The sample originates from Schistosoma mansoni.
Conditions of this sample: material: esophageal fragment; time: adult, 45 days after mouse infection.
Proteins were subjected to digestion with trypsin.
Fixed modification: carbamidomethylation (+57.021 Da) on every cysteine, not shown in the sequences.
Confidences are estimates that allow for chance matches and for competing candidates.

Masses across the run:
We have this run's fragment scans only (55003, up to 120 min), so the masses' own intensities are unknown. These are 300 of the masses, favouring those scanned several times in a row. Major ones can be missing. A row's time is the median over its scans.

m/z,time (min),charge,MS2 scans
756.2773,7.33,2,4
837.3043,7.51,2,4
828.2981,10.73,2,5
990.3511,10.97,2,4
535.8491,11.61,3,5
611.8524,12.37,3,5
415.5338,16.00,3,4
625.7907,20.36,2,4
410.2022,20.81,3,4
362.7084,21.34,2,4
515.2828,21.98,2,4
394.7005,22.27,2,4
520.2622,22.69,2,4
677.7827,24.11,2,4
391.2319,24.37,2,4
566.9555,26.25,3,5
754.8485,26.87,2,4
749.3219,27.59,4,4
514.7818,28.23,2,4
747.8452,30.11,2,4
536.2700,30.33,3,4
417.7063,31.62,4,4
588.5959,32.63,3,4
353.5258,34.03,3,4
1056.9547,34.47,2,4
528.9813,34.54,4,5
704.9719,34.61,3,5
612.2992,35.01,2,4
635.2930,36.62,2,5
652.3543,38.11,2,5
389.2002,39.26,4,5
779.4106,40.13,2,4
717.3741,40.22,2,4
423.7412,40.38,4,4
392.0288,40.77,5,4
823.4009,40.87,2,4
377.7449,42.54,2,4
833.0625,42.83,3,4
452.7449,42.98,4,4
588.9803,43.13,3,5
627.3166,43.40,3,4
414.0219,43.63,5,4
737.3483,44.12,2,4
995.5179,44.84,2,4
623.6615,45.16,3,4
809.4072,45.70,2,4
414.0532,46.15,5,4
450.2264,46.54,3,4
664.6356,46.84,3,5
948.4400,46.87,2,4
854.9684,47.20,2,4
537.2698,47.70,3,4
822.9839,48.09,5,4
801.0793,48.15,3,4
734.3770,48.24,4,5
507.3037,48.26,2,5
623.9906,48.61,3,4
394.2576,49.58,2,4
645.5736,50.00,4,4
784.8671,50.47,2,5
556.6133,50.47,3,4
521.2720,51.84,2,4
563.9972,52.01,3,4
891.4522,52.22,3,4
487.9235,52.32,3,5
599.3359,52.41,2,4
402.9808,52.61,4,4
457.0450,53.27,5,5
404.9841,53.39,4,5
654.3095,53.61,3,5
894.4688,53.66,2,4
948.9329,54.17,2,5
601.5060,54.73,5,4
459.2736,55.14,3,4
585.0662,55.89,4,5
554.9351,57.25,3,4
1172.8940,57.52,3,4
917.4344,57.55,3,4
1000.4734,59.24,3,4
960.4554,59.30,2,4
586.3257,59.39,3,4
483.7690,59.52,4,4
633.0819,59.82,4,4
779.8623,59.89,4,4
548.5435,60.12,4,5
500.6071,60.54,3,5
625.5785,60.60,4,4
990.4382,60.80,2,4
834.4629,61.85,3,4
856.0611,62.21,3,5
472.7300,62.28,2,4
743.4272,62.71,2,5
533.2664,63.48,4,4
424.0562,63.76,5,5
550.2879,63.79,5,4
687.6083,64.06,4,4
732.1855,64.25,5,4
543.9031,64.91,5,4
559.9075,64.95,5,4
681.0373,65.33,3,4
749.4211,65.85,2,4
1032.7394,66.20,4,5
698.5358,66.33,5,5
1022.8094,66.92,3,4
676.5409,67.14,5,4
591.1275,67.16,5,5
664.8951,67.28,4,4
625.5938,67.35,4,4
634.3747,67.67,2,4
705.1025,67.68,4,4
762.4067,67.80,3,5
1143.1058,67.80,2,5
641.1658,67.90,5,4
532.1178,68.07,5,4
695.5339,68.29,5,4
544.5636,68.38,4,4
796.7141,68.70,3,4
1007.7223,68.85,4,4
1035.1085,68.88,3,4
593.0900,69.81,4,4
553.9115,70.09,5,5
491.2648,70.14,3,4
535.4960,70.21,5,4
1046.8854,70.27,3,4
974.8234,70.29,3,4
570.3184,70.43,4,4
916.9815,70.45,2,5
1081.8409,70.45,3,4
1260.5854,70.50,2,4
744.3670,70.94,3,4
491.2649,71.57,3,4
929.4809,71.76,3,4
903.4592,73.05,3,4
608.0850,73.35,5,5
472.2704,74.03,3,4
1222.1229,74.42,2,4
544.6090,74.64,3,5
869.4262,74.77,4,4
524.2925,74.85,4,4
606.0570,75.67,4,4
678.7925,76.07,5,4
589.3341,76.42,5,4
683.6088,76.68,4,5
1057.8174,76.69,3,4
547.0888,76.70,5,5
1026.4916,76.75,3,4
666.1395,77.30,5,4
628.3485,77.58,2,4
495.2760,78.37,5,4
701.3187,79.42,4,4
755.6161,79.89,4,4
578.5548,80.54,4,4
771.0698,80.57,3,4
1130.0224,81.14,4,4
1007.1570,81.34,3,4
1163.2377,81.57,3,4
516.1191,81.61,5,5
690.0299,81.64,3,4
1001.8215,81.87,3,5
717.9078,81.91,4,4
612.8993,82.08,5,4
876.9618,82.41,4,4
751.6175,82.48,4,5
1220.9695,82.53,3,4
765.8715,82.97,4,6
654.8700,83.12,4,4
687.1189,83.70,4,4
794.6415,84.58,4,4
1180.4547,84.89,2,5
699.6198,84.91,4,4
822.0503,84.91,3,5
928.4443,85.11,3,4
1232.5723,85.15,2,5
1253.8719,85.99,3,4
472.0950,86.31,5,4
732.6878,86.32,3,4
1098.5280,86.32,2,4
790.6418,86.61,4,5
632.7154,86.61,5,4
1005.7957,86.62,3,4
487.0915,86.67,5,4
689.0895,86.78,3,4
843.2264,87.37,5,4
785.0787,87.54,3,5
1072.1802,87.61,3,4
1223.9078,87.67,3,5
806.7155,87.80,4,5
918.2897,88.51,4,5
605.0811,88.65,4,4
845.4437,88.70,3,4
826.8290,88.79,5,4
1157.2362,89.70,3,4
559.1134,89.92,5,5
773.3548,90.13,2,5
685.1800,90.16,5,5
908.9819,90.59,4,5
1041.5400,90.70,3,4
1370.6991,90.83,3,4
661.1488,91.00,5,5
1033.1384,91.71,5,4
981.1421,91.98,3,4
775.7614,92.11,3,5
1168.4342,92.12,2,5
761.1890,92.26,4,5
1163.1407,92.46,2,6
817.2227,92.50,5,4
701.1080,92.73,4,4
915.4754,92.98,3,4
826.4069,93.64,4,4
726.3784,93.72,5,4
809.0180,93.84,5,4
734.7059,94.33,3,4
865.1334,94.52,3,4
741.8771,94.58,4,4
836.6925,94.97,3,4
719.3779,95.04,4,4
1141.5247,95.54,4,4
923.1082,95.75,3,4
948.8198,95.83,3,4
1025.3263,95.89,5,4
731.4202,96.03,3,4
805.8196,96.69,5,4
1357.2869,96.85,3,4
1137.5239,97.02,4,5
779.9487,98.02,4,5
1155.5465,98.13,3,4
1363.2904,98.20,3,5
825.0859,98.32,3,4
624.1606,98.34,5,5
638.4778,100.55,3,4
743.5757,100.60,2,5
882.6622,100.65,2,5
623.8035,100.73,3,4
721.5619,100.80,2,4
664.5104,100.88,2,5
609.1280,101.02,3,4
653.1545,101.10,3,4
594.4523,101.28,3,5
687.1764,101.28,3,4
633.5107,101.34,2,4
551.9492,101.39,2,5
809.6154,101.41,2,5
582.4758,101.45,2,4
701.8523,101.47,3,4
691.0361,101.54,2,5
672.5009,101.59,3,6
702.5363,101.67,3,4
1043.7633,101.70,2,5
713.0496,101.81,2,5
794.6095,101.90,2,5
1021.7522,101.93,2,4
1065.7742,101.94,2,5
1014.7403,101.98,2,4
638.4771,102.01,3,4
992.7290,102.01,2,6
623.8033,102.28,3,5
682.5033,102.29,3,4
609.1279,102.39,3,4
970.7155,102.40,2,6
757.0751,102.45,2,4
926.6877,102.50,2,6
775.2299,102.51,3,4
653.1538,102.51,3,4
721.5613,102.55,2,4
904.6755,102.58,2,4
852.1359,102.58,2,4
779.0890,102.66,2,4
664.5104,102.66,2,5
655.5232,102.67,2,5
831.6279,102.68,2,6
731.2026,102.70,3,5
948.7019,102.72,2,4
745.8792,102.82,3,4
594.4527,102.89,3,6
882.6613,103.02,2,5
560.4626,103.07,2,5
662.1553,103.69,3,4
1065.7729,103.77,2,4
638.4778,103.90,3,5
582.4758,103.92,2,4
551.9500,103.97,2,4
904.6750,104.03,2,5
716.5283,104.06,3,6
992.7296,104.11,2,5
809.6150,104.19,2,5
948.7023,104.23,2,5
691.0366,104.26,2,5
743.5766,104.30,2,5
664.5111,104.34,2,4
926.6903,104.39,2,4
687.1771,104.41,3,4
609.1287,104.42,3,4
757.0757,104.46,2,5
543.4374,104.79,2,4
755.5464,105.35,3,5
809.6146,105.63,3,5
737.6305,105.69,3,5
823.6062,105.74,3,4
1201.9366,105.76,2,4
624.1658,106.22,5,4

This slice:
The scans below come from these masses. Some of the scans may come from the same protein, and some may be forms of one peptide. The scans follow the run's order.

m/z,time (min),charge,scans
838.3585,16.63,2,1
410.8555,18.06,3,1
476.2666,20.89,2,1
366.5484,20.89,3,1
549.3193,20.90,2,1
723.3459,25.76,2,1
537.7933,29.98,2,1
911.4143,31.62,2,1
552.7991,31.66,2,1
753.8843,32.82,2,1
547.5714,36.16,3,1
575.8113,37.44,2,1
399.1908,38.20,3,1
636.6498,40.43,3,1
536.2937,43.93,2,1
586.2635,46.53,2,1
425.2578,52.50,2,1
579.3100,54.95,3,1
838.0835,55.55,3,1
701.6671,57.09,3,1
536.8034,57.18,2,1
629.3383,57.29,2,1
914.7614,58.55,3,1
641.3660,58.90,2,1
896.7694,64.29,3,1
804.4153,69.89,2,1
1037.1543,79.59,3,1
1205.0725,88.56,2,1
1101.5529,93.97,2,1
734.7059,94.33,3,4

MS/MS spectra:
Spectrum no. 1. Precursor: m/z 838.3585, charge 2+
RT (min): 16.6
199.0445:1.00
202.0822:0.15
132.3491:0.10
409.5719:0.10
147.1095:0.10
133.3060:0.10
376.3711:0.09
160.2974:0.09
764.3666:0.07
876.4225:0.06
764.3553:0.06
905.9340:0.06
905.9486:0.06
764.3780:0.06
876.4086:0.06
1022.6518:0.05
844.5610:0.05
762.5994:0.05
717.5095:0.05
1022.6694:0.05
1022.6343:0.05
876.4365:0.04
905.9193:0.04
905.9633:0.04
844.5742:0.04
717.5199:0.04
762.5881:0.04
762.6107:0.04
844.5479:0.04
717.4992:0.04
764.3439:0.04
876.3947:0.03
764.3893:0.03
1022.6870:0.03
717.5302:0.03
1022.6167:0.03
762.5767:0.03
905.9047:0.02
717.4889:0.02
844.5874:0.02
Candidates, best first:
#1 SNNSNSGNHSTWQSR [0.55]
#2 none of these [0.45]
Identified fragments: [(764.3666, "y(6)+"), (202.0822, "b(2)+")]

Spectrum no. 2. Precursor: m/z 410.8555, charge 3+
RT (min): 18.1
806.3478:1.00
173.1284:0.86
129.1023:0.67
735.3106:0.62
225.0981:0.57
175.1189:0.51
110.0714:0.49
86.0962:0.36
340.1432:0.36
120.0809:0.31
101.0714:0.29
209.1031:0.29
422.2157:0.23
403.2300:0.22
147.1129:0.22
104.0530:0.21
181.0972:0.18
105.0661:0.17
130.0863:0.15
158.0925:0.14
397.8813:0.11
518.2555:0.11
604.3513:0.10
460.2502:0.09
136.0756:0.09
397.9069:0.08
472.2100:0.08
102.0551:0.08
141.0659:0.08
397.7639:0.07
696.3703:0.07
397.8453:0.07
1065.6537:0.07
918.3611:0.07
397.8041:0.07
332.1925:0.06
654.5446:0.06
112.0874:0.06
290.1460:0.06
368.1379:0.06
Candidates, best first:
#1 TVSHAGCDIDR [0.99]
Identified fragments: [(175.1189, "y(1)+"), (290.1460, "y(2)+"), (403.2300, "y(3)+"), (518.2555, "y(4)+"), (735.3106, "y(6)+"), (806.3478, "y(7)+"), (472.2100, "y(8)++"), (158.0925, "y(1)-NH3+"), (173.1284, "a(2)+"), (209.1031, "internal HA"), (225.0981, "internal SH"), (86.0962, "Imm-L/I"), (110.0714, "Imm-H"), (112.0874, "Imm-R-NH3")]

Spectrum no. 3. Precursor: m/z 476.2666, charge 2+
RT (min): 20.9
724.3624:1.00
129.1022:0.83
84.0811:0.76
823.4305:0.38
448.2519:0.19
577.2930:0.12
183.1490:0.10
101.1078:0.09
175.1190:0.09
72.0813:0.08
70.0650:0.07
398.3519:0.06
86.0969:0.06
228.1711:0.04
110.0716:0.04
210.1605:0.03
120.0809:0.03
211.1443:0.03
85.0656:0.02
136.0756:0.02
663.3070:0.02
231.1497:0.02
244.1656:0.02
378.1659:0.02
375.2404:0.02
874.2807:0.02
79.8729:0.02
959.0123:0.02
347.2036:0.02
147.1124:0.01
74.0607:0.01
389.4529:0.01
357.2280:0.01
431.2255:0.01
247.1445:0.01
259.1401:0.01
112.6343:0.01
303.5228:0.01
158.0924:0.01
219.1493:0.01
Candidates, best first:
#1 KVFETATR [0.99]
Identified fragments: [(175.1190, "y(1)+"), (347.2036, "y(3)+"), (448.2519, "y(4)+"), (577.2930, "y(5)+"), (724.3624, "y(6)+"), (823.4305, "y(7)+"), (228.1711, "b(2)+"), (375.2404, "b(3)+"), (158.0924, "y(1)-NH3+"), (259.1401, "y(2)-NH3+"), (431.2255, "y(4)-NH3+"), (210.1605, "b(2)-H2O+"), (211.1443, "b(2)-NH3+"), (357.2280, "b(3)-H2O+"), (101.1078, "a(1)+"), (219.1493, "internal VF-CO"), (247.1445, "internal VF"), (378.1659, "internal FET"), (72.0813, "Imm-V"), (74.0607, "Imm-T"), (84.0811, "Imm-K-NH3"), (120.0809, "Imm-F")]

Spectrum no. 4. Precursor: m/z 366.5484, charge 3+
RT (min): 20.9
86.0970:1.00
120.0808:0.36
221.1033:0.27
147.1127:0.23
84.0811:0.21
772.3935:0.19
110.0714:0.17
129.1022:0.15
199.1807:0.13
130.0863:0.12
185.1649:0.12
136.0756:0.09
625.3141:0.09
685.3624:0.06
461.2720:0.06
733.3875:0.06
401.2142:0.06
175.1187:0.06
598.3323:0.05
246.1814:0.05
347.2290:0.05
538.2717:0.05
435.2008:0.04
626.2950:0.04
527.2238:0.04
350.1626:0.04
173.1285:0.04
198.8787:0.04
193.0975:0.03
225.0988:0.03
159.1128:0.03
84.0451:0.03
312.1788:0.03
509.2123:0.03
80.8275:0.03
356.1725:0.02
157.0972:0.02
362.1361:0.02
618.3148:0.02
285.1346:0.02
Candidates, best first:
#1 IIVSSHSQVK [0.99]
Identified fragments: [(147.1127, "y(1)+"), (246.1814, "y(2)+"), (461.2720, "y(4)+"), (598.3323, "y(5)+"), (685.3624, "y(6)+"), (772.3935, "y(7)+"), (129.1022, "y(1)-H2O+"), (130.0863, "y(1)-NH3+"), (199.1807, "a(2)+"), (225.0988, "internal SH"), (84.0451, "Imm-Q-NH3"), (84.0811, "Imm-K-NH3"), (86.0970, "Imm-L/I"), (110.0714, "Imm-H")]

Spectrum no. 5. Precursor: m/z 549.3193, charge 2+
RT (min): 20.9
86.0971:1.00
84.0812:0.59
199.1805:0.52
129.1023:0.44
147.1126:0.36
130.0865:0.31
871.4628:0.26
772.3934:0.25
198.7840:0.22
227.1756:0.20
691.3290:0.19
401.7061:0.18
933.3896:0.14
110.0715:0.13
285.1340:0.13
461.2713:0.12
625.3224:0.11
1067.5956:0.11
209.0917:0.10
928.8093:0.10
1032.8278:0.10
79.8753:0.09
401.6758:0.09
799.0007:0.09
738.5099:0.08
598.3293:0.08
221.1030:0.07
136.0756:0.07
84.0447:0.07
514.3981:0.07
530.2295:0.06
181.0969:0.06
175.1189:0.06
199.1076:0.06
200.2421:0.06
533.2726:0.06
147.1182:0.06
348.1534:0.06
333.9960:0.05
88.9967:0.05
Same neutral mass as scan 4, in a different charge state and at about the same time. Recurring here: that scan's y(1)+, y(4)+, y(5)+ and y(7)+.
Candidates, best first:
#1 IIVSSHSQVK [0.99]
Identified fragments: [(147.1126, "y(1)+"), (461.2713, "y(4)+"), (598.3293, "y(5)+"), (772.3934, "y(7)+"), (871.4628, "y(8)+"), (227.1756, "b(2)+"), (129.1023, "y(1)-H2O+"), (130.0865, "y(1)-NH3+"), (199.1805, "a(2)+"), (84.0447, "Imm-Q-NH3"), (84.0812, "Imm-K-NH3"), (86.0971, "Imm-L/I"), (110.0715, "Imm-H")]

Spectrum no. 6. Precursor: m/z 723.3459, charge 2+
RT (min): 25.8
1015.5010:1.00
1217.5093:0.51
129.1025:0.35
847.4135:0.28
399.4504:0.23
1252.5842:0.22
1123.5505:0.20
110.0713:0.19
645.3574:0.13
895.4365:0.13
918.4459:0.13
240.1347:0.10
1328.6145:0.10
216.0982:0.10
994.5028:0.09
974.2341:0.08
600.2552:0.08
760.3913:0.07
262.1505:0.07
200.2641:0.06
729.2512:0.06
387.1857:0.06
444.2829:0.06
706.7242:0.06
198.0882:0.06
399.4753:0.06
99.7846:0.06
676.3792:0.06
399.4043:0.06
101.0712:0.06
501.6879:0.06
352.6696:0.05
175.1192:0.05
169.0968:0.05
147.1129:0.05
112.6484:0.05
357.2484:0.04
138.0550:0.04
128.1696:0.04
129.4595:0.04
Candidates, best first:
#1 QSTNPASDSNSPLK [0.99]
Identified fragments: [(147.1129, "y(1)+"), (357.2484, "y(3)+"), (444.2829, "y(4)+"), (645.3574, "y(6)+"), (760.3913, "y(7)+"), (847.4135, "y(8)+"), (918.4459, "y(9)+"), (1015.5010, "y(10)+"), (216.0982, "b(2)+"), (129.1025, "y(1)-H2O+"), (198.0882, "b(2)-H2O+"), (101.0712, "a(1)+")]

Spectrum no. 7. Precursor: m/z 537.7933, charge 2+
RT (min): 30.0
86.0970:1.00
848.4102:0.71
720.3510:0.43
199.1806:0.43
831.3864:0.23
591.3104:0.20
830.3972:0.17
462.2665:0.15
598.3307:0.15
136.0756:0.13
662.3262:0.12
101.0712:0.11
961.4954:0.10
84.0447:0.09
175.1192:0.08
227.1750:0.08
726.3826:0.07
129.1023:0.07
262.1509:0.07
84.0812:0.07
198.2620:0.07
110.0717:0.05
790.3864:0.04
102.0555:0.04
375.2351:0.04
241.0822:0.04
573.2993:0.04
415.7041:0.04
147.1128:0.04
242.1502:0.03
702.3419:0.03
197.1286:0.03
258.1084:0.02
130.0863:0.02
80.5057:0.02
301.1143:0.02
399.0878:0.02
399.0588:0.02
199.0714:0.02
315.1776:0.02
Candidates, best first:
#1 IIQEESLSR [0.70]
#2 LLQEESLSR [0.30]
I/L variants: identical fragment masses.
Identified fragments (best match): [(175.1192, "y(1)+"), (262.1509, "y(2)+"), (375.2351, "y(3)+"), (462.2665, "y(4)+"), (591.3104, "y(5)+"), (720.3510, "y(6)+"), (848.4102, "y(7)+"), (961.4954, "y(8)+"), (227.1750, "b(2)+"), (573.2993, "y(5)-H2O+"), (702.3419, "y(6)-H2O+"), (830.3972, "y(7)-H2O+"), (831.3864, "y(7)-NH3+"), (415.7041, "y(7)-H2O++"), (199.1806, "a(2)+"), (242.1502, "internal IQ"), (258.1084, "internal QE"), (84.0447, "Imm-E-H2O"), (86.0970, "Imm-L/I"), (101.0712, "Imm-Q"), (102.0555, "Imm-E")]

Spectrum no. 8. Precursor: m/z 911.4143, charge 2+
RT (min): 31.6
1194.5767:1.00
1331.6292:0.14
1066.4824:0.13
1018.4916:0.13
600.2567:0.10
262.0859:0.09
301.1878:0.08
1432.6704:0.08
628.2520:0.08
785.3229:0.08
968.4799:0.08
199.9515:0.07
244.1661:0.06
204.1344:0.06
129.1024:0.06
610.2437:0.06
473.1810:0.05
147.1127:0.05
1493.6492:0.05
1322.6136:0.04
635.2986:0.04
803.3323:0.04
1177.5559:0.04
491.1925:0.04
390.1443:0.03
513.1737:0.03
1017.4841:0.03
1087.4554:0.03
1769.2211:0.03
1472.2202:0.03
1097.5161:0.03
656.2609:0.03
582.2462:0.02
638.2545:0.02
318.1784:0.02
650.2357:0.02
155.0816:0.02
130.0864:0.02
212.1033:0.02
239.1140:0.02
Candidates, best first:
#1 TCQTHPEYNGPTLGPK plus a sodium ion in place of a proton (+21.982 Da), site not determined [0.90]
Identified fragments: [(147.1127, "y(1)+"), (244.1661, "y(2)+"), (301.1878, "y(3)+"), (1097.5161, "y(10)+"), (1194.5767, "y(11)+"), (1331.6292, "y(12)+"), (1432.6704, "y(13)+"), (262.0859, "b(2)+"), (390.1443, "b(3)+"), (491.1925, "b(4)+"), (628.2520, "b(5)+"), (129.1024, "y(1)-H2O+"), (130.0864, "y(1)-NH3+"), (1177.5559, "y(11)-NH3+"), (473.1810, "b(4)-H2O+"), (610.2437, "b(5)-H2O+"), (600.2567, "a(5)+"), (155.0816, "internal GP"), (239.1140, "internal TH")]

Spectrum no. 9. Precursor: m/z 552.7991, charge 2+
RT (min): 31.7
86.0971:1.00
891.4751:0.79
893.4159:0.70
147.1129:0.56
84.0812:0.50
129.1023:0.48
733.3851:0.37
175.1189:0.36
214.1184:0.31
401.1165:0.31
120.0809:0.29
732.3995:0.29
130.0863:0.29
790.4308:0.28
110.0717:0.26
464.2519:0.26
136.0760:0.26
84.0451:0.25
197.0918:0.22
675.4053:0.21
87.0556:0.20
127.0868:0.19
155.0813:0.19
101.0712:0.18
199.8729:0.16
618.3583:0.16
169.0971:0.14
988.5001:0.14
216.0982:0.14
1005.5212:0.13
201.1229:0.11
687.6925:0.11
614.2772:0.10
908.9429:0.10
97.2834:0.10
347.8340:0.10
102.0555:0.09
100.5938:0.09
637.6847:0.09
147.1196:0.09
Candidates, best first:
#1 VNTDNTSLLK [0.99]
Identified fragments: [(147.1129, "y(1)+"), (675.4053, "y(6)+"), (790.4308, "y(7)+"), (891.4751, "y(8)+"), (1005.5212, "y(9)+"), (214.1184, "b(2)+"), (129.1023, "y(1)-H2O+"), (130.0863, "y(1)-NH3+"), (988.5001, "y(9)-NH3+"), (197.0918, "b(2)-NH3+"), (84.0812, "Imm-K-NH3"), (86.0971, "Imm-L/I"), (87.0556, "Imm-N")]

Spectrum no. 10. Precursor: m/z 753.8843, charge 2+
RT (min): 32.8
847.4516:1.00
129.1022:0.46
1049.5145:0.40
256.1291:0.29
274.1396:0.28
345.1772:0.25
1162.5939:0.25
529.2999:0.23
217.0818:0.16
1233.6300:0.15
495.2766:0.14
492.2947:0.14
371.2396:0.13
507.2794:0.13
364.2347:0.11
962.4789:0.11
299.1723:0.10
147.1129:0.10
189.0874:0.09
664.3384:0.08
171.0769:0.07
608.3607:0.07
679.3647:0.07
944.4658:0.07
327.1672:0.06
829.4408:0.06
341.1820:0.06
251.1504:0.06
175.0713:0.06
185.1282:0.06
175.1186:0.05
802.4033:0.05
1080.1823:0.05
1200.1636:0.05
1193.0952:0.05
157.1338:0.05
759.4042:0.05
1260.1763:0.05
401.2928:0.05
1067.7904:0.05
Candidates, best first:
#1 SSVALSDPATASTTAK [0.99]
Identified fragments: [(147.1129, "y(1)+"), (507.2794, "y(5)+"), (679.3647, "y(7)+"), (847.4516, "y(9)+"), (962.4789, "y(10)+"), (1049.5145, "y(11)+"), (1162.5939, "y(12)+"), (1233.6300, "y(13)+"), (175.0713, "b(2)+"), (274.1396, "b(3)+"), (345.1772, "b(4)+"), (129.1022, "y(1)-H2O+"), (829.4408, "y(9)-H2O+"), (944.4658, "y(10)-H2O+"), (256.1291, "b(3)-H2O+"), (327.1672, "b(4)-H2O+"), (157.1338, "internal AL-CO"), (171.0769, "internal ST-H2O"), (185.1282, "internal AL"), (189.0874, "internal ST"), (341.1820, "internal PATA")]

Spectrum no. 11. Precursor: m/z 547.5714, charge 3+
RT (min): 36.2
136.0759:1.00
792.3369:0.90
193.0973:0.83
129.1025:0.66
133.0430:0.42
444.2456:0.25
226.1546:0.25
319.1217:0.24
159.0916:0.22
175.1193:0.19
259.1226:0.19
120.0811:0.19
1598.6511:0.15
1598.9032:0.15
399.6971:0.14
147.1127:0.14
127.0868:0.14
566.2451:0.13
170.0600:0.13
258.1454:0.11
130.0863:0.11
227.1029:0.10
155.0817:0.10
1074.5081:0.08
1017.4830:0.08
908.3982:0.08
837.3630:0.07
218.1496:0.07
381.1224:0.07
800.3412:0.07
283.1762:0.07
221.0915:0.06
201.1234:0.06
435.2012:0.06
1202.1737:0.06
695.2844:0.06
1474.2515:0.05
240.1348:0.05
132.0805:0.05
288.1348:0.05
Candidates, best first:
#1 GYCWGPKPEMCQK [0.99]
Identified fragments: [(147.1127, "y(1)+"), (435.2012, "y(3)+"), (566.2451, "y(4)+"), (695.2844, "y(5)+"), (792.3369, "y(6)+"), (1017.4830, "y(8)+"), (1074.5081, "y(9)+"), (221.0915, "b(2)+"), (381.1224, "b(3)+"), (129.1025, "y(1)-H2O+"), (130.0863, "y(1)-NH3+"), (258.1454, "y(2)-NH3+"), (193.0973, "a(2)+"), (127.0868, "internal GP-CO"), (155.0817, "internal GP"), (226.1546, "internal PK"), (227.1029, "internal PE"), (283.1762, "internal GPK"), (133.0430, "Imm-C(cam)"), (136.0759, "Imm-Y"), (159.0916, "Imm-W")]

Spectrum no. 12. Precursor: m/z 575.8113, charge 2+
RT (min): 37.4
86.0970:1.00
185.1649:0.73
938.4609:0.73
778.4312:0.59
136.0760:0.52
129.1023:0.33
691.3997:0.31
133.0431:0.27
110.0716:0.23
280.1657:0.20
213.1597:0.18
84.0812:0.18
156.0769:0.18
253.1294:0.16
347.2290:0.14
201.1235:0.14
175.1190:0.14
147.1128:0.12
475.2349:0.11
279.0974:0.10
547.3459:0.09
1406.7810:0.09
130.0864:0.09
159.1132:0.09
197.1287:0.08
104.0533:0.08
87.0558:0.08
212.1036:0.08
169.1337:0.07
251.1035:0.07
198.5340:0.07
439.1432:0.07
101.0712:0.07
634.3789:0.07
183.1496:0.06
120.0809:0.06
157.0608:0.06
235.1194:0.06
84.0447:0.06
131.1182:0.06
Candidates, best first:
#1 VLCSGSSLSLK [0.99]
Identified fragments: [(147.1128, "y(1)+"), (347.2290, "y(3)+"), (547.3459, "y(5)+"), (634.3789, "y(6)+"), (691.3997, "y(7)+"), (778.4312, "y(8)+"), (938.4609, "y(9)+"), (213.1597, "b(2)+"), (129.1023, "y(1)-H2O+"), (130.0864, "y(1)-NH3+"), (185.1649, "a(2)+"), (201.1235, "internal SL"), (84.0812, "Imm-K-NH3"), (86.0970, "Imm-L/I"), (133.0431, "Imm-C(cam)")]

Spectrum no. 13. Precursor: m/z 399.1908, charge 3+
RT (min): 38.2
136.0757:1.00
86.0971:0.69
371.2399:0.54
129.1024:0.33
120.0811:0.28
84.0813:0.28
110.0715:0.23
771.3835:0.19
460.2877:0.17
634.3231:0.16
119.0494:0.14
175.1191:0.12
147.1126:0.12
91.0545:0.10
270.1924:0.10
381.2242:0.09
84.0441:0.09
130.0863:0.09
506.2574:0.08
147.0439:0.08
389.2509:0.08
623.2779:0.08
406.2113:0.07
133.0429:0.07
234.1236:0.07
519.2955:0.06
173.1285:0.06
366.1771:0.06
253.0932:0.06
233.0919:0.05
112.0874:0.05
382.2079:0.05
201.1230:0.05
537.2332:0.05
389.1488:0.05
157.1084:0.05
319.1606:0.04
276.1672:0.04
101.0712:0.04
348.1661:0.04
Candidates, best first:
#1 YNFHDICVK [0.99]
Identified fragments: [(147.1126, "y(1)+"), (406.2113, "y(3)+"), (519.2955, "y(4)+"), (634.3231, "y(5)+"), (771.3835, "y(6)+"), (129.1024, "y(1)-H2O+"), (130.0863, "y(1)-NH3+"), (253.0932, "internal HD"), (366.1771, "internal HDI"), (389.1488, "internal DIC"), (84.0813, "Imm-K-NH3"), (86.0971, "Imm-L/I"), (110.0715, "Imm-H"), (120.0811, "Imm-F"), (133.0429, "Imm-C(cam)"), (136.0757, "Imm-Y")]

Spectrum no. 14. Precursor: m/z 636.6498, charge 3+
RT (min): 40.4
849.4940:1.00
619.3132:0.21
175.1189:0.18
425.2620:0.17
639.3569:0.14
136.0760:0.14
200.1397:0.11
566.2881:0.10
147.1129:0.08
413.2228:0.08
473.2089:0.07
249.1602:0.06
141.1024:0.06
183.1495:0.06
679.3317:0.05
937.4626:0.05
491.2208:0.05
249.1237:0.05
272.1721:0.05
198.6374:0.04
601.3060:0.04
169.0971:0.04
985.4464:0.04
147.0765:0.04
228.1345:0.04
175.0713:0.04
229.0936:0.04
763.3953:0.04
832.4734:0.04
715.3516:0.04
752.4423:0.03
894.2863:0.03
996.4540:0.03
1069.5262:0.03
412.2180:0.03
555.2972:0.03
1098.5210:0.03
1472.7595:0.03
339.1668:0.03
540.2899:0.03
Candidates, best first:
#1 SSSNNNNNNIPIVDHLR [0.90]
Identified fragments: [(175.1189, "y(1)+"), (425.2620, "y(3)+"), (540.2899, "y(4)+"), (639.3569, "y(5)+"), (752.4423, "y(6)+"), (849.4940, "y(7)+"), (175.0713, "b(2)+"), (832.4734, "y(7)-NH3+"), (147.0765, "a(2)+"), (200.1397, "internal NI-CO"), (228.1345, "internal NI"), (229.0936, "internal NN")]

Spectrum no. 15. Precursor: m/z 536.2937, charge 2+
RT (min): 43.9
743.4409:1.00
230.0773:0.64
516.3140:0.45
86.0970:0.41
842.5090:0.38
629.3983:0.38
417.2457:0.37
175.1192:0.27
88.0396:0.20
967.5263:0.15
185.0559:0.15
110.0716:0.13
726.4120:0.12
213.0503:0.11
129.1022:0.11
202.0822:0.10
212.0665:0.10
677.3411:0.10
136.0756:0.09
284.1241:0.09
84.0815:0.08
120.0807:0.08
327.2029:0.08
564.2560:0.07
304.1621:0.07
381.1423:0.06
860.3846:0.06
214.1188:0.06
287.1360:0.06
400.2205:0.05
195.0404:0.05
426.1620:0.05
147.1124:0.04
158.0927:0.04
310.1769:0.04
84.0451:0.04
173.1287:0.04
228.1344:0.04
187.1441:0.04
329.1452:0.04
Candidates, best first:
#1 DNVNLVLER [0.99]
Identified fragments: [(175.1192, "y(1)+"), (304.1621, "y(2)+"), (417.2457, "y(3)+"), (516.3140, "y(4)+"), (629.3983, "y(5)+"), (743.4409, "y(6)+"), (842.5090, "y(7)+"), (230.0773, "b(2)+"), (329.1452, "b(3)+"), (158.0927, "y(1)-NH3+"), (287.1360, "y(2)-NH3+"), (400.2205, "y(3)-NH3+"), (726.4120, "y(6)-NH3+"), (212.0665, "b(2)-H2O+"), (213.0503, "b(2)-NH3+"), (426.1620, "b(4)-NH3+"), (88.0396, "a(1)+"), (202.0822, "a(2)+"), (214.1188, "internal NV"), (228.1344, "internal NL"), (327.2029, "internal VNL"), (84.0451, "Imm-E-H2O"), (86.0970, "Imm-L/I")]

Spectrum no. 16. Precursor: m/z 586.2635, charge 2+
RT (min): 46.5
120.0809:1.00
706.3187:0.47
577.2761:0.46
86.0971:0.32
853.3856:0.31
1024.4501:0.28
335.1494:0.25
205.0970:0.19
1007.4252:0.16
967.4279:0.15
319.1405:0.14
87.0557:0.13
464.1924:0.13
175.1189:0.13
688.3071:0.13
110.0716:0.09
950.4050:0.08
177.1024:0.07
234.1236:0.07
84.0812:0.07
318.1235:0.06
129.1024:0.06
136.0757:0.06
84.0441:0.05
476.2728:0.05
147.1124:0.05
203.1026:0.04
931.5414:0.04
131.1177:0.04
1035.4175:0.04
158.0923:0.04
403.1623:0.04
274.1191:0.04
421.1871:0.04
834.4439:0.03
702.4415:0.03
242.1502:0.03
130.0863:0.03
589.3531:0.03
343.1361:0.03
Candidates, best first:
#1 FGNFELECR [0.99]
Identified fragments: [(175.1189, "y(1)+"), (335.1494, "y(2)+"), (464.1924, "y(3)+"), (577.2761, "y(4)+"), (706.3187, "y(5)+"), (853.3856, "y(6)+"), (967.4279, "y(7)+"), (1024.4501, "y(8)+"), (205.0970, "b(2)+"), (319.1405, "b(3)+"), (158.0923, "y(1)-NH3+"), (318.1235, "y(2)-NH3+"), (688.3071, "y(5)-H2O+"), (950.4050, "y(7)-NH3+"), (1007.4252, "y(8)-NH3+"), (177.1024, "a(2)+"), (403.1623, "internal LEC"), (84.0441, "Imm-E-H2O"), (86.0971, "Imm-L/I"), (87.0557, "Imm-N"), (120.0809, "Imm-F")]

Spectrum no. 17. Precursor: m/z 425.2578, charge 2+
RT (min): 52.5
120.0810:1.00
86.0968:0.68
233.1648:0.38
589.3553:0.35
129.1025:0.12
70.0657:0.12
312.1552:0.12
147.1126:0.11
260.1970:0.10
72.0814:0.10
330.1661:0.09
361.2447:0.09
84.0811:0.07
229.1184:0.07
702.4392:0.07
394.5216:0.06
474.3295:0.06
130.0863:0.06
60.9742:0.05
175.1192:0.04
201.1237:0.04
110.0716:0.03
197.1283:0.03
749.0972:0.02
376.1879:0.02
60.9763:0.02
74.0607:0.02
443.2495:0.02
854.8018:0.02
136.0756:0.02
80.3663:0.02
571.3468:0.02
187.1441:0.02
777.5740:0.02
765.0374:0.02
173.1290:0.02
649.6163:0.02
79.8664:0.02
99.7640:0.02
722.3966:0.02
Candidates, best first:
#1 FIDLTLK [0.99]
Identified fragments: [(147.1126, "y(1)+"), (260.1970, "y(2)+"), (361.2447, "y(3)+"), (474.3295, "y(4)+"), (589.3553, "y(5)+"), (702.4392, "y(6)+"), (376.1879, "b(3)+"), (129.1025, "y(1)-H2O+"), (130.0863, "y(1)-NH3+"), (571.3468, "y(5)-H2O+"), (233.1648, "a(2)+"), (201.1237, "internal ID-CO"), (229.1184, "internal ID"), (312.1552, "internal DLT-H2O"), (330.1661, "internal DLT"), (443.2495, "internal IDLT"), (74.0607, "Imm-T"), (84.0811, "Imm-K-NH3"), (86.0968, "Imm-L/I"), (120.0810, "Imm-F")]

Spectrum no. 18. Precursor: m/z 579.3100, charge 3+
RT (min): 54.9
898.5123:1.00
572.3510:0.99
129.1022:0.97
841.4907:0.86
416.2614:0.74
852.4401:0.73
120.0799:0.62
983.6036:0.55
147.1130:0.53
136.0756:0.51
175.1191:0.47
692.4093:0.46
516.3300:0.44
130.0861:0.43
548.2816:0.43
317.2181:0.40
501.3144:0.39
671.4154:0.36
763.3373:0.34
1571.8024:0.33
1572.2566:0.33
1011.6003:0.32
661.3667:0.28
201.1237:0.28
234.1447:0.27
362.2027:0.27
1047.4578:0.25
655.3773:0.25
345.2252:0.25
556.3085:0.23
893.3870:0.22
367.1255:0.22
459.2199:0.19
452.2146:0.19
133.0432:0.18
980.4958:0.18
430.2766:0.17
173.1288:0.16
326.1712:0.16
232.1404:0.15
Candidates, best first:
#1 KDIAQVTQCIYALGR [0.50]
#2 KDIAQVTQCLYALGR [0.50]
I/L variants: identical fragment masses.
Identified fragments (best match): [(175.1191, "y(1)+"), (232.1404, "y(2)+"), (345.2252, "y(3)+"), (416.2614, "y(4)+"), (692.4093, "y(6)+"), (852.4401, "y(7)+"), (980.4958, "y(8)+"), (556.3085, "b(5)+"), (655.3773, "b(6)+"), (133.0432, "Imm-C(cam)"), (136.0756, "Imm-Y")]
Likely co-fragmented peptide: RFVLPLDGLK [z=2] - y(1)+ 147.1130, y(3)+ 317.2181, b(4)+ 516.3300, b(7)+ 841.4907, b(8)+ 898.5123, b(9)+ 1011.6003

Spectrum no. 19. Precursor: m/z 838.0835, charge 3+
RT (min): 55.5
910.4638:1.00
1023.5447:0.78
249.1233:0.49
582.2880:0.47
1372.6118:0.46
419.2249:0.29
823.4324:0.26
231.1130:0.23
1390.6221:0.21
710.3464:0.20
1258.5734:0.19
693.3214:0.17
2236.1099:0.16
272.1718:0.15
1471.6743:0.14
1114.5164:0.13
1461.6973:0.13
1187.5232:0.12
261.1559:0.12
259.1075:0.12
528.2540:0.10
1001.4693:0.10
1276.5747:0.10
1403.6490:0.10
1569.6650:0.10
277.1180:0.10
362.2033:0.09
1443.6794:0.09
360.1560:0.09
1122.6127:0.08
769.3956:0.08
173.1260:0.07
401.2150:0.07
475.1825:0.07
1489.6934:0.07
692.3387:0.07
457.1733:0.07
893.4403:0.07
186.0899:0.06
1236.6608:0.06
Candidates, best first:
#1 EFTDEQLREGANVISLQYGTNK [0.99]
Identified fragments: [(261.1559, "y(2)+"), (362.2033, "y(3)+"), (419.2249, "y(4)+"), (582.2880, "y(5)+"), (710.3464, "y(6)+"), (823.4324, "y(7)+"), (910.4638, "y(8)+"), (1023.5447, "y(9)+"), (1122.6127, "y(10)+"), (1236.6608, "y(11)+"), (2236.1099, "y(20)+"), (277.1180, "b(2)+"), (1276.5747, "b(11)+"), (1390.6221, "b(12)+"), (1489.6934, "b(13)+"), (401.2150, "y(4)-H2O+"), (692.3387, "y(6)-H2O+"), (693.3214, "y(6)-NH3+"), (893.4403, "y(8)-NH3+"), (259.1075, "b(2)-H2O+"), (360.1560, "b(3)-H2O+"), (475.1825, "b(4)-H2O+"), (1001.4693, "b(8)-H2O+"), (1187.5232, "b(10)-H2O+"), (1258.5734, "b(11)-H2O+"), (1372.6118, "b(12)-H2O+"), (1471.6743, "b(13)-H2O+"), (249.1233, "a(2)+"), (1461.6973, "a(13)+")]

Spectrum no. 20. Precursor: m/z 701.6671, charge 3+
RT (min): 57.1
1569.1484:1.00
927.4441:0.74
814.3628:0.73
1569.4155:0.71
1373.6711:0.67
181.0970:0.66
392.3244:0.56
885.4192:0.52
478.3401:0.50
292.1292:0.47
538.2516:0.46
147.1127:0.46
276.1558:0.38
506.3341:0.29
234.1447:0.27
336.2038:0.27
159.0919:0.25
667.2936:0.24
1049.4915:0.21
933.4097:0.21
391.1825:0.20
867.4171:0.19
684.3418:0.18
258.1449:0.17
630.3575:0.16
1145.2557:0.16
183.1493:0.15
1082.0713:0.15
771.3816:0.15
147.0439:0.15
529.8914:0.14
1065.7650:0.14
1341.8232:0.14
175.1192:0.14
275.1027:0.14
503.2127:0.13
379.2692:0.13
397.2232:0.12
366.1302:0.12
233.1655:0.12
Candidates, best first:
#1 VVHNSFSNYQLFEFDEK [0.99]
Identified fragments: [(147.1127, "y(1)+"), (276.1558, "y(2)+"), (391.1825, "y(3)+"), (538.2516, "y(4)+"), (667.2936, "y(5)+"), (814.3628, "y(6)+"), (927.4441, "y(7)+"), (336.2038, "b(3)+"), (684.3418, "b(6)+"), (771.3816, "b(7)+"), (885.4192, "b(8)+"), (258.1449, "y(2)-H2O+"), (867.4171, "b(8)-H2O+")]

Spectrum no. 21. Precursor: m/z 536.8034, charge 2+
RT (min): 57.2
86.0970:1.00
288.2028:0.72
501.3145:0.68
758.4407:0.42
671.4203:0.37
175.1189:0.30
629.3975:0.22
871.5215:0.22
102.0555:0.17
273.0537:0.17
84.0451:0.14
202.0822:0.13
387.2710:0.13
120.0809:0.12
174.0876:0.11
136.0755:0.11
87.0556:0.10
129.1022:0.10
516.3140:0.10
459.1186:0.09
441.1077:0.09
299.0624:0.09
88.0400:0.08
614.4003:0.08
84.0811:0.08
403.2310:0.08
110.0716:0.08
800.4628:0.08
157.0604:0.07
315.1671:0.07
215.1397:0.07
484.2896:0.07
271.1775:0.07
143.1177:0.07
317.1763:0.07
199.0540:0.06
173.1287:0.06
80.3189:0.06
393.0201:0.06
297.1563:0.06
Candidates, best first:
#1 NSLEILDLR [0.99]
Identified fragments: [(175.1189, "y(1)+"), (288.2028, "y(2)+"), (403.2310, "y(3)+"), (516.3140, "y(4)+"), (629.3975, "y(5)+"), (758.4407, "y(6)+"), (871.5215, "y(7)+"), (202.0822, "b(2)+"), (315.1671, "b(3)+"), (271.1775, "y(2)-NH3+"), (297.1563, "b(3)-H2O+"), (87.0556, "a(1)+"), (174.0876, "a(2)+"), (84.0451, "Imm-E-H2O"), (86.0970, "Imm-L/I"), (88.0400, "Imm-D"), (102.0555, "Imm-E")]

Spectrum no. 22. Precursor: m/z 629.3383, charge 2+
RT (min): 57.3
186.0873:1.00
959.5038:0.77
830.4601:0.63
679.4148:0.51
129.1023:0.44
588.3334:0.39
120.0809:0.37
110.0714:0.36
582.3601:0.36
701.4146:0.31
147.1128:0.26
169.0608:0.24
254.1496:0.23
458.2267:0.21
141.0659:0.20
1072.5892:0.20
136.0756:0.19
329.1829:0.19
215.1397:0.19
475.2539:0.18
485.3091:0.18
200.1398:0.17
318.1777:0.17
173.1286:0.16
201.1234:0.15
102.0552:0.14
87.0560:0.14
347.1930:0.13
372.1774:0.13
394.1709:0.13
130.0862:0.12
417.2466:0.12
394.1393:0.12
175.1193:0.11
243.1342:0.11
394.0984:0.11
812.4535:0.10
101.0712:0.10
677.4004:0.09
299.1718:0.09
Candidates, best first:
#1 ANIEELLQEAK [0.99]
Identified fragments: [(147.1128, "y(1)+"), (347.1930, "y(3)+"), (475.2539, "y(4)+"), (588.3334, "y(5)+"), (701.4146, "y(6)+"), (830.4601, "y(7)+"), (959.5038, "y(8)+"), (1072.5892, "y(9)+"), (186.0873, "b(2)+"), (299.1718, "b(3)+"), (129.1023, "y(1)-H2O+"), (130.0862, "y(1)-NH3+"), (200.1398, "y(2)-H2O+"), (201.1234, "y(2)-NH3+"), (329.1829, "y(3)-H2O+"), (458.2267, "y(4)-NH3+"), (812.4535, "y(7)-H2O+"), (169.0608, "b(2)-NH3+"), (215.1397, "internal IE-CO"), (243.1342, "internal IE"), (372.1774, "internal IEE"), (87.0560, "Imm-N"), (101.0712, "Imm-Q"), (102.0552, "Imm-E")]

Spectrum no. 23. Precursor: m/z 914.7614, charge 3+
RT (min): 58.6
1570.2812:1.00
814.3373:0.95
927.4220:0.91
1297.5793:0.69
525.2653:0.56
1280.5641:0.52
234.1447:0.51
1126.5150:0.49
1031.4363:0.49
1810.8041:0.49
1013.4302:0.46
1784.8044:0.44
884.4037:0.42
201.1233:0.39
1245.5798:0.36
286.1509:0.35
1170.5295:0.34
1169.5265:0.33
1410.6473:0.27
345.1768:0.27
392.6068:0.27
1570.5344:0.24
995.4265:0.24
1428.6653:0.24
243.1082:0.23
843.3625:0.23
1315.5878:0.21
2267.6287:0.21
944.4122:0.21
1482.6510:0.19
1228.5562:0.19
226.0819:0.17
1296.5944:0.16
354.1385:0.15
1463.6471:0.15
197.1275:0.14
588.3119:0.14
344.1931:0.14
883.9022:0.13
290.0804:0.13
Candidates, best first:
#1 EVSDHFQTSITSIQNQLCEYQSK [0.99]
Identified fragments: [(234.1447, "y(2)+"), (525.2653, "y(4)+"), (814.3373, "y(6)+"), (927.4220, "y(7)+"), (1169.5265, "y(9)+"), (1297.5793, "y(10)+"), (843.3625, "b(7)+"), (944.4122, "b(8)+"), (1031.4363, "b(9)+"), (1245.5798, "b(11)+"), (344.1931, "y(3)-H2O+"), (345.1768, "y(3)-NH3+"), (1280.5641, "y(10)-NH3+"), (1013.4302, "b(9)-H2O+"), (1126.5150, "b(10)-H2O+"), (1228.5562, "b(11)-NH3+"), (1315.5878, "b(12)-NH3+"), (1428.6653, "b(13)-NH3+"), (201.1233, "a(2)+"), (243.1082, "internal QN"), (290.0804, "internal CE"), (1170.5295, "y(9)+ 13C")]

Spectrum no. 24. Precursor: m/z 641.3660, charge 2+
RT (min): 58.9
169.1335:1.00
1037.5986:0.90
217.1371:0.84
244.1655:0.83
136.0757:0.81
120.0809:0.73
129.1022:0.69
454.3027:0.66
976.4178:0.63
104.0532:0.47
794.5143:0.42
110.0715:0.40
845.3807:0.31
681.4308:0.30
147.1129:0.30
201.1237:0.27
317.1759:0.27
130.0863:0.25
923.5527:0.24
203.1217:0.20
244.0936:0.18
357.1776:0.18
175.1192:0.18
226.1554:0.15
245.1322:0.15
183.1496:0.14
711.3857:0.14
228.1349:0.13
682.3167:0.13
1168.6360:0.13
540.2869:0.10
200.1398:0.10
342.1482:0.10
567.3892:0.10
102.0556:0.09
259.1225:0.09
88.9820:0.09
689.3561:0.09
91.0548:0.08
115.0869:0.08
Candidates, best first:
#1 IMNELNLPLPK [0.99]
Identified fragments: [(147.1129, "y(1)+"), (244.1655, "y(2)+"), (454.3027, "y(4)+"), (567.3892, "y(5)+"), (681.4308, "y(6)+"), (794.5143, "y(7)+"), (923.5527, "y(8)+"), (1037.5986, "y(9)+"), (1168.6360, "y(10)+"), (245.1322, "b(2)+"), (129.1022, "y(1)-H2O+"), (130.0863, "y(1)-NH3+"), (226.1554, "y(2)-H2O+"), (342.1482, "b(3)-NH3+"), (217.1371, "a(2)+"), (200.1398, "internal LN-CO"), (228.1349, "internal LN"), (244.0936, "internal NE"), (357.1776, "internal NEL"), (102.0556, "Imm-E"), (104.0532, "Imm-M")]

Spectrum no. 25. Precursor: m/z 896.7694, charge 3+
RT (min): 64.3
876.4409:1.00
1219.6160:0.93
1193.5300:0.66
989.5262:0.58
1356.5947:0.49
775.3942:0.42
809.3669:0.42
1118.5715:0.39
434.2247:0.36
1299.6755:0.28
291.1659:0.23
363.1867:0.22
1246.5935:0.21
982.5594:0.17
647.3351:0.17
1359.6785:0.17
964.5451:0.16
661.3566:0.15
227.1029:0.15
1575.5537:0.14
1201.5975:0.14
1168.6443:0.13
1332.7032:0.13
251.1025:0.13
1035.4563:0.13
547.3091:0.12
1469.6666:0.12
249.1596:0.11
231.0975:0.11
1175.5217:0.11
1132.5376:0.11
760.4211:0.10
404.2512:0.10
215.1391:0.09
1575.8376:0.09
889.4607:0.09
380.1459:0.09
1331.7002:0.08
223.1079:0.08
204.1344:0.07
Candidates, best first:
#1 YKIDSSDPESAYITELTNNIASEK [0.99]
Identified fragments: [(363.1867, "y(3)+"), (434.2247, "y(4)+"), (547.3091, "y(5)+"), (661.3566, "y(6)+"), (775.3942, "y(7)+"), (876.4409, "y(8)+"), (989.5262, "y(9)+"), (1118.5715, "y(10)+"), (1219.6160, "y(11)+"), (1332.7032, "y(12)+"), (809.3669, "b(7)+"), (1035.4563, "b(9)+"), (1193.5300, "b(11)+"), (1356.5947, "b(12)+"), (1469.6666, "b(13)+"), (1201.5975, "y(11)-H2O+"), (1175.5217, "b(11)-H2O+"), (215.1391, "internal IT"), (227.1029, "internal PE"), (231.0975, "internal TE")]
Likely co-fragmented peptide: LEAKPAATLSWYLNDQEINEISGK [z=3] - y(2)+ 204.1344, y(3)+ 291.1659, y(4)+ 404.2512, y(6)+ 647.3351, y(7)+ 760.4211, y(8)+ 889.4607, b(10)+ 982.5594, y(11)+ 1246.5935, b(12)+ 1331.7002, y(12)+ 1359.6785

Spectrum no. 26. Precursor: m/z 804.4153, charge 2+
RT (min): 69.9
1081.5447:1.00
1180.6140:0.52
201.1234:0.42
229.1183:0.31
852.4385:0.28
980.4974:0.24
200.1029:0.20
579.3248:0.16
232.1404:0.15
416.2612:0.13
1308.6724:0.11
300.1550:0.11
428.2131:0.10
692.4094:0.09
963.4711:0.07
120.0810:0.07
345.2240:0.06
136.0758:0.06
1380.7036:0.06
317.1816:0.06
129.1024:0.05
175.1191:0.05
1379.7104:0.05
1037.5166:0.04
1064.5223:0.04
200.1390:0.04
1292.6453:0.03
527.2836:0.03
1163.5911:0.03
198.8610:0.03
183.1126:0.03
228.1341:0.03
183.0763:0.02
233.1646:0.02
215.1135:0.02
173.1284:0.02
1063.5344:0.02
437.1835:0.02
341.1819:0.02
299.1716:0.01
Candidates, best first:
#1 DIAQVTQCIYALGR [0.50]
#2 DIAQVTQCLYALGR [0.50]
I/L variants: identical fragment masses.
Identified fragments (best match): [(175.1191, "y(1)+"), (232.1404, "y(2)+"), (345.2240, "y(3)+"), (416.2612, "y(4)+"), (579.3248, "y(5)+"), (692.4094, "y(6)+"), (852.4385, "y(7)+"), (980.4974, "y(8)+"), (1081.5447, "y(9)+"), (1180.6140, "y(10)+"), (1308.6724, "y(11)+"), (1379.7104, "y(12)+"), (229.1183, "b(2)+"), (300.1550, "b(3)+"), (428.2131, "b(4)+"), (527.2836, "b(5)+"), (215.1135, "y(2)-NH3+"), (963.4711, "y(8)-NH3+"), (1063.5344, "y(9)-H2O+"), (1064.5223, "y(9)-NH3+"), (1163.5911, "y(10)-NH3+"), (201.1234, "a(2)+"), (200.1029, "internal AQ"), (200.1390, "internal QV-CO"), (228.1341, "internal QV"), (299.1716, "internal AQV"), (437.1835, "internal CIY"), (136.0758, "Imm-Y"), (1380.7036, "y(12)+ 13C")]

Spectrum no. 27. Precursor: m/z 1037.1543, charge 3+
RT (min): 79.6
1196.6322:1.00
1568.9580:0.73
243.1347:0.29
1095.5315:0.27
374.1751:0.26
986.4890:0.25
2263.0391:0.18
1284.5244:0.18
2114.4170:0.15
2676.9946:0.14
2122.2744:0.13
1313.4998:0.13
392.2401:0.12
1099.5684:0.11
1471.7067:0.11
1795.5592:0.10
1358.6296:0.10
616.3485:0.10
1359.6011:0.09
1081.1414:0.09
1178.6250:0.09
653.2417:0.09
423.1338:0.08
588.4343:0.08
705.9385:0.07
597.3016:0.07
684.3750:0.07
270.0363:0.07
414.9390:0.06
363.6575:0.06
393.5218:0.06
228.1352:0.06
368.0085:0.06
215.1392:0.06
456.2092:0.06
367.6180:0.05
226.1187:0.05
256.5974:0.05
Candidates, best first:
#1 LEMINQDDLFCDFNSAPLGTGSFGAVYK [0.60]
#2 none of these [0.40]
Identified fragments: [(684.3750, "y(6)+"), (986.4890, "y(10)+"), (1099.5684, "y(11)+"), (1196.6322, "y(12)+"), (243.1347, "b(2)+"), (374.1751, "b(3)+"), (1178.6250, "y(12)-H2O+"), (215.1392, "a(2)+"), (228.1352, "internal GAV"), (423.1338, "internal FCD")]

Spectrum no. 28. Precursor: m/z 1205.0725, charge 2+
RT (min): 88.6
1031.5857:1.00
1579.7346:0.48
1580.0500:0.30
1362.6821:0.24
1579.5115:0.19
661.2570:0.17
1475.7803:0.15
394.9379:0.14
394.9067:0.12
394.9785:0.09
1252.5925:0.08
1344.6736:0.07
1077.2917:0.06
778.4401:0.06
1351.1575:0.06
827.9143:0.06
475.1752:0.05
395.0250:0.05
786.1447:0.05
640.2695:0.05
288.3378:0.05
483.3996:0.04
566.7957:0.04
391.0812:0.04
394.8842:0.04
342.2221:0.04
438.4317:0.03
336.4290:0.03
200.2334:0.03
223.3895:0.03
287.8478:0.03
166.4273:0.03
Candidates, best first:
#1 (+42.01)-SSSGNWCLIESDPGVFTELIR [0.90]
Identified fragments: [(778.4401, "y(6)+"), (1031.5857, "y(9)+"), (1362.6821, "y(12)+"), (1475.7803, "y(13)+"), (475.1752, "b(5)+"), (661.2570, "b(6)+"), (1344.6736, "y(12)-H2O+")]

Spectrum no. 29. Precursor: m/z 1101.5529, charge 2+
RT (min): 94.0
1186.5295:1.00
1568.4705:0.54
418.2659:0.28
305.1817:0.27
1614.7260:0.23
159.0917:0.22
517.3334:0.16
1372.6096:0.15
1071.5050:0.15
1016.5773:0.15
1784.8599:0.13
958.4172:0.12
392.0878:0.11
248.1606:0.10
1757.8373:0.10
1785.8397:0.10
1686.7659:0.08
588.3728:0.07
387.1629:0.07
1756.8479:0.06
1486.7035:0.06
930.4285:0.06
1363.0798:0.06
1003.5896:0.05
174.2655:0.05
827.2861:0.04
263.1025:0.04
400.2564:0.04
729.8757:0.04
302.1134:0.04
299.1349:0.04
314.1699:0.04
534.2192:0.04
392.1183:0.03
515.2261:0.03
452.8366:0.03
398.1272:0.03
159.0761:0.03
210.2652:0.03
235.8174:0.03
Candidates, best first:
#1 DRDQEQSVLDWIEAVLGTK [0.99]
Identified fragments: [(248.1606, "y(2)+"), (305.1817, "y(3)+"), (418.2659, "y(4)+"), (517.3334, "y(5)+"), (588.3728, "y(6)+"), (1016.5773, "y(9)+"), (387.1629, "b(3)+"), (515.2261, "b(4)+"), (958.4172, "b(8)+"), (1071.5050, "b(9)+"), (1186.5295, "b(10)+"), (1372.6096, "b(11)+"), (1614.7260, "b(13)+"), (1784.8599, "b(15)+"), (400.2564, "y(4)-H2O+"), (930.4285, "a(8)+"), (1756.8479, "a(15)+"), (159.0761, "internal GT"), (302.1134, "internal DW"), (314.1699, "internal IEA"), (159.0917, "Imm-W"), (1757.8373, "a(15)+ 13C")]

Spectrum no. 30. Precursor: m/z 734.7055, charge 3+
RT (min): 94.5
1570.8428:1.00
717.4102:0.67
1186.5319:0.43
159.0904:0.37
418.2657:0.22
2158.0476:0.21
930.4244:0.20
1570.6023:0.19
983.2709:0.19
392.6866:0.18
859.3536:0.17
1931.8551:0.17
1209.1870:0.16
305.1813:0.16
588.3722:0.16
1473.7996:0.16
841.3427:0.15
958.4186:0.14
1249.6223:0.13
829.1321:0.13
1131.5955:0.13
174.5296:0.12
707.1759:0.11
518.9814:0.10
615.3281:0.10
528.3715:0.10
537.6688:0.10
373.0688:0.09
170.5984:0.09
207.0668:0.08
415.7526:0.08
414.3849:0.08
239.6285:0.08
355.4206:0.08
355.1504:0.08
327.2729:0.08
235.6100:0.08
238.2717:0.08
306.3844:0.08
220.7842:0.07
The same neutral mass as scan 29, in a different charge state. Recurring here: scan 29's b(8)+, b(10)+, y(3)+, y(4)+ and y(6)+.
Candidates, best first:
#1 DRDQEQSVLDWIEAVLGTK [0.99]
Identified fragments: [(305.1813, "y(3)+"), (418.2657, "y(4)+"), (588.3722, "y(6)+"), (717.4102, "y(7)+"), (415.7526, "y(8)++"), (1131.5955, "y(10)+"), (859.3536, "b(7)+"), (958.4186, "b(8)+"), (1186.5319, "b(10)+"), (841.3427, "b(7)-H2O+"), (930.4244, "a(8)+"), (159.0904, "Imm-W")]

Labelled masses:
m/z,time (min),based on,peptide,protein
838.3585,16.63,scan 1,SNNSNSGNHSTWQSR (uncertain),"receptor protein-tyrosine kinase (A0A3Q0KJB8), if the peptide is right"
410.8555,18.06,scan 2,TVSHAGCDIDR,receptor protein-tyrosine kinase (A0A3Q0KJB8)
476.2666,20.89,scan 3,KVFETATR,Rho2
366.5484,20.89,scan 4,IIVSSHSQVK,receptor protein-tyrosine kinase (A0A3Q0KJB8)
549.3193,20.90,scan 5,IIVSSHSQVK,receptor protein-tyrosine kinase (A0A3Q0KJB8)
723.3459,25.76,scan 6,QSTNPASDSNSPLK,receptor protein-tyrosine kinase (A0A3Q0KJB8)
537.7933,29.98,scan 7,IIQEESLSR (I or L uncertain),Alpha-taxilin (A0A5K4FFQ3)
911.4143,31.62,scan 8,"TCQTHPEYNGPTLGPK plus a sodium ion in place of a proton (+21.982 Da), site not determined",Transgelin (G4M0V2)
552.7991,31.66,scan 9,VNTDNTSLLK,receptor protein-tyrosine kinase (A0A3Q0KJB8)
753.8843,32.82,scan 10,SSVALSDPATASTTAK,receptor protein-tyrosine kinase (A0A3Q0KJB8)
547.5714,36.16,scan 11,GYCWGPKPEMCQK,receptor protein-tyrosine kinase (A0A3Q0KJB8)
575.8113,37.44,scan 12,VLCSGSSLSLK,ATP-binding cassette sub-family A member 1 (A0A5K4FBX6)
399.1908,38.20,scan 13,YNFHDICVK,receptor protein-tyrosine kinase (A0A3Q0KJB8)
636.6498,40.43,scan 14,SSSNNNNNNIPIVDHLR,ATP-binding cassette sub-family A member 1 (A0A5K4FBX6)
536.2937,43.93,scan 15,DNVNLVLER,Putative synaptobrevin (G4V9V4)
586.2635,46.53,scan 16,FGNFELECR,"Persulfide dioxygenase ETHE1, mitochondrial (A0A5K4F684)"
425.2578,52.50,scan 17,FIDLTLK,Alpha-taxilin (A0A5K4FFQ3)
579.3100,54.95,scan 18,KDIAQVTQCIYALGR (I or L uncertain),Transgelin (G4M0V2)
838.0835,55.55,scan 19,EFTDEQLREGANVISLQYGTNK,Transgelin (G4M0V2)
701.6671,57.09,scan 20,VVHNSFSNYQLFEFDEK,Ubiquitin carboxyl-terminal hydrolase (G4V7F4)
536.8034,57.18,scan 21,NSLEILDLR,receptor protein-tyrosine kinase (A0A3Q0KJB8)
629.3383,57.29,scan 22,ANIEELLQEAK,receptor protein-tyrosine kinase (A0A3Q0KJB8)
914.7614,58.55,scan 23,EVSDHFQTSITSIQNQLCEYQSK,Alpha-taxilin (A0A5K4FFQ3)
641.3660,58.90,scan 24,IMNELNLPLPK,"Persulfide dioxygenase ETHE1, mitochondrial (A0A5K4F684)"
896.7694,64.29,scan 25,YKIDSSDPESAYITELTNNIASEK,Ubiquitin carboxyl-terminal hydrolase (G4V7F4)
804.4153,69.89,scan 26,DIAQVTQCIYALGR (I or L uncertain),Transgelin (G4M0V2)
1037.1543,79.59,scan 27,LEMINQDDLFCDFNSAPLGTGSFGAVYK (uncertain),"receptor protein-tyrosine kinase (A0A3Q0KJB8), if the peptide is right"
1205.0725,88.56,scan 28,(+42.01)-SSSGNWCLIESDPGVFTELIR,Ubiquitin carboxyl-terminal hydrolase (G4V7F4)
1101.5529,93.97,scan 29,DRDQEQSVLDWIEAVLGTK,Transgelin (G4M0V2)
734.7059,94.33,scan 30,DRDQEQSVLDWIEAVLGTK,Transgelin (G4M0V2)

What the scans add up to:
- Scans 2, 4, 5, 6, 9, 10, 11, 13, 21 and 22: 9 peptides of receptor protein-tyrosine kinase (A0A3Q0KJB8). These scans cover residues 133-141, 188-198, 214-226, 300-308, 725-734, 1093-1103, 1473-1482, 1510-1525 and 1682-1695 of its 1703 residues. Scans 1 and 27 may belong here too.
- Scans 7, 17 and 23: 3 peptides of Alpha-taxilin (A0A5K4FFQ3). These scans cover residues 28-34, 111-119 and 129-151 of its 497 residues.
- Scans 8, 18, 19, 26, 29 and 30: 5 peptides of Transgelin (G4M0V2). These scans cover residues 23-41, 114-144 and 152-173 of its 190 residues.
- Scans 12 and 14: 2 peptides of ATP-binding cassette sub-family A member 1 (A0A5K4FBX6). These scans cover residues 220-236 and 1093-1103 of its 2183 residues.
- Scans 16 and 24: 2 peptides of Persulfide dioxygenase ETHE1, mitochondrial (A0A5K4F684). These scans cover residues 112-120 and 215-225 of its 242 residues.
- Scans 20, 25 and 28: 3 peptides of Ubiquitin carboxyl-terminal hydrolase (G4V7F4). These scans cover residues 2-22, 134-150 and 233-256 of its 319 residues.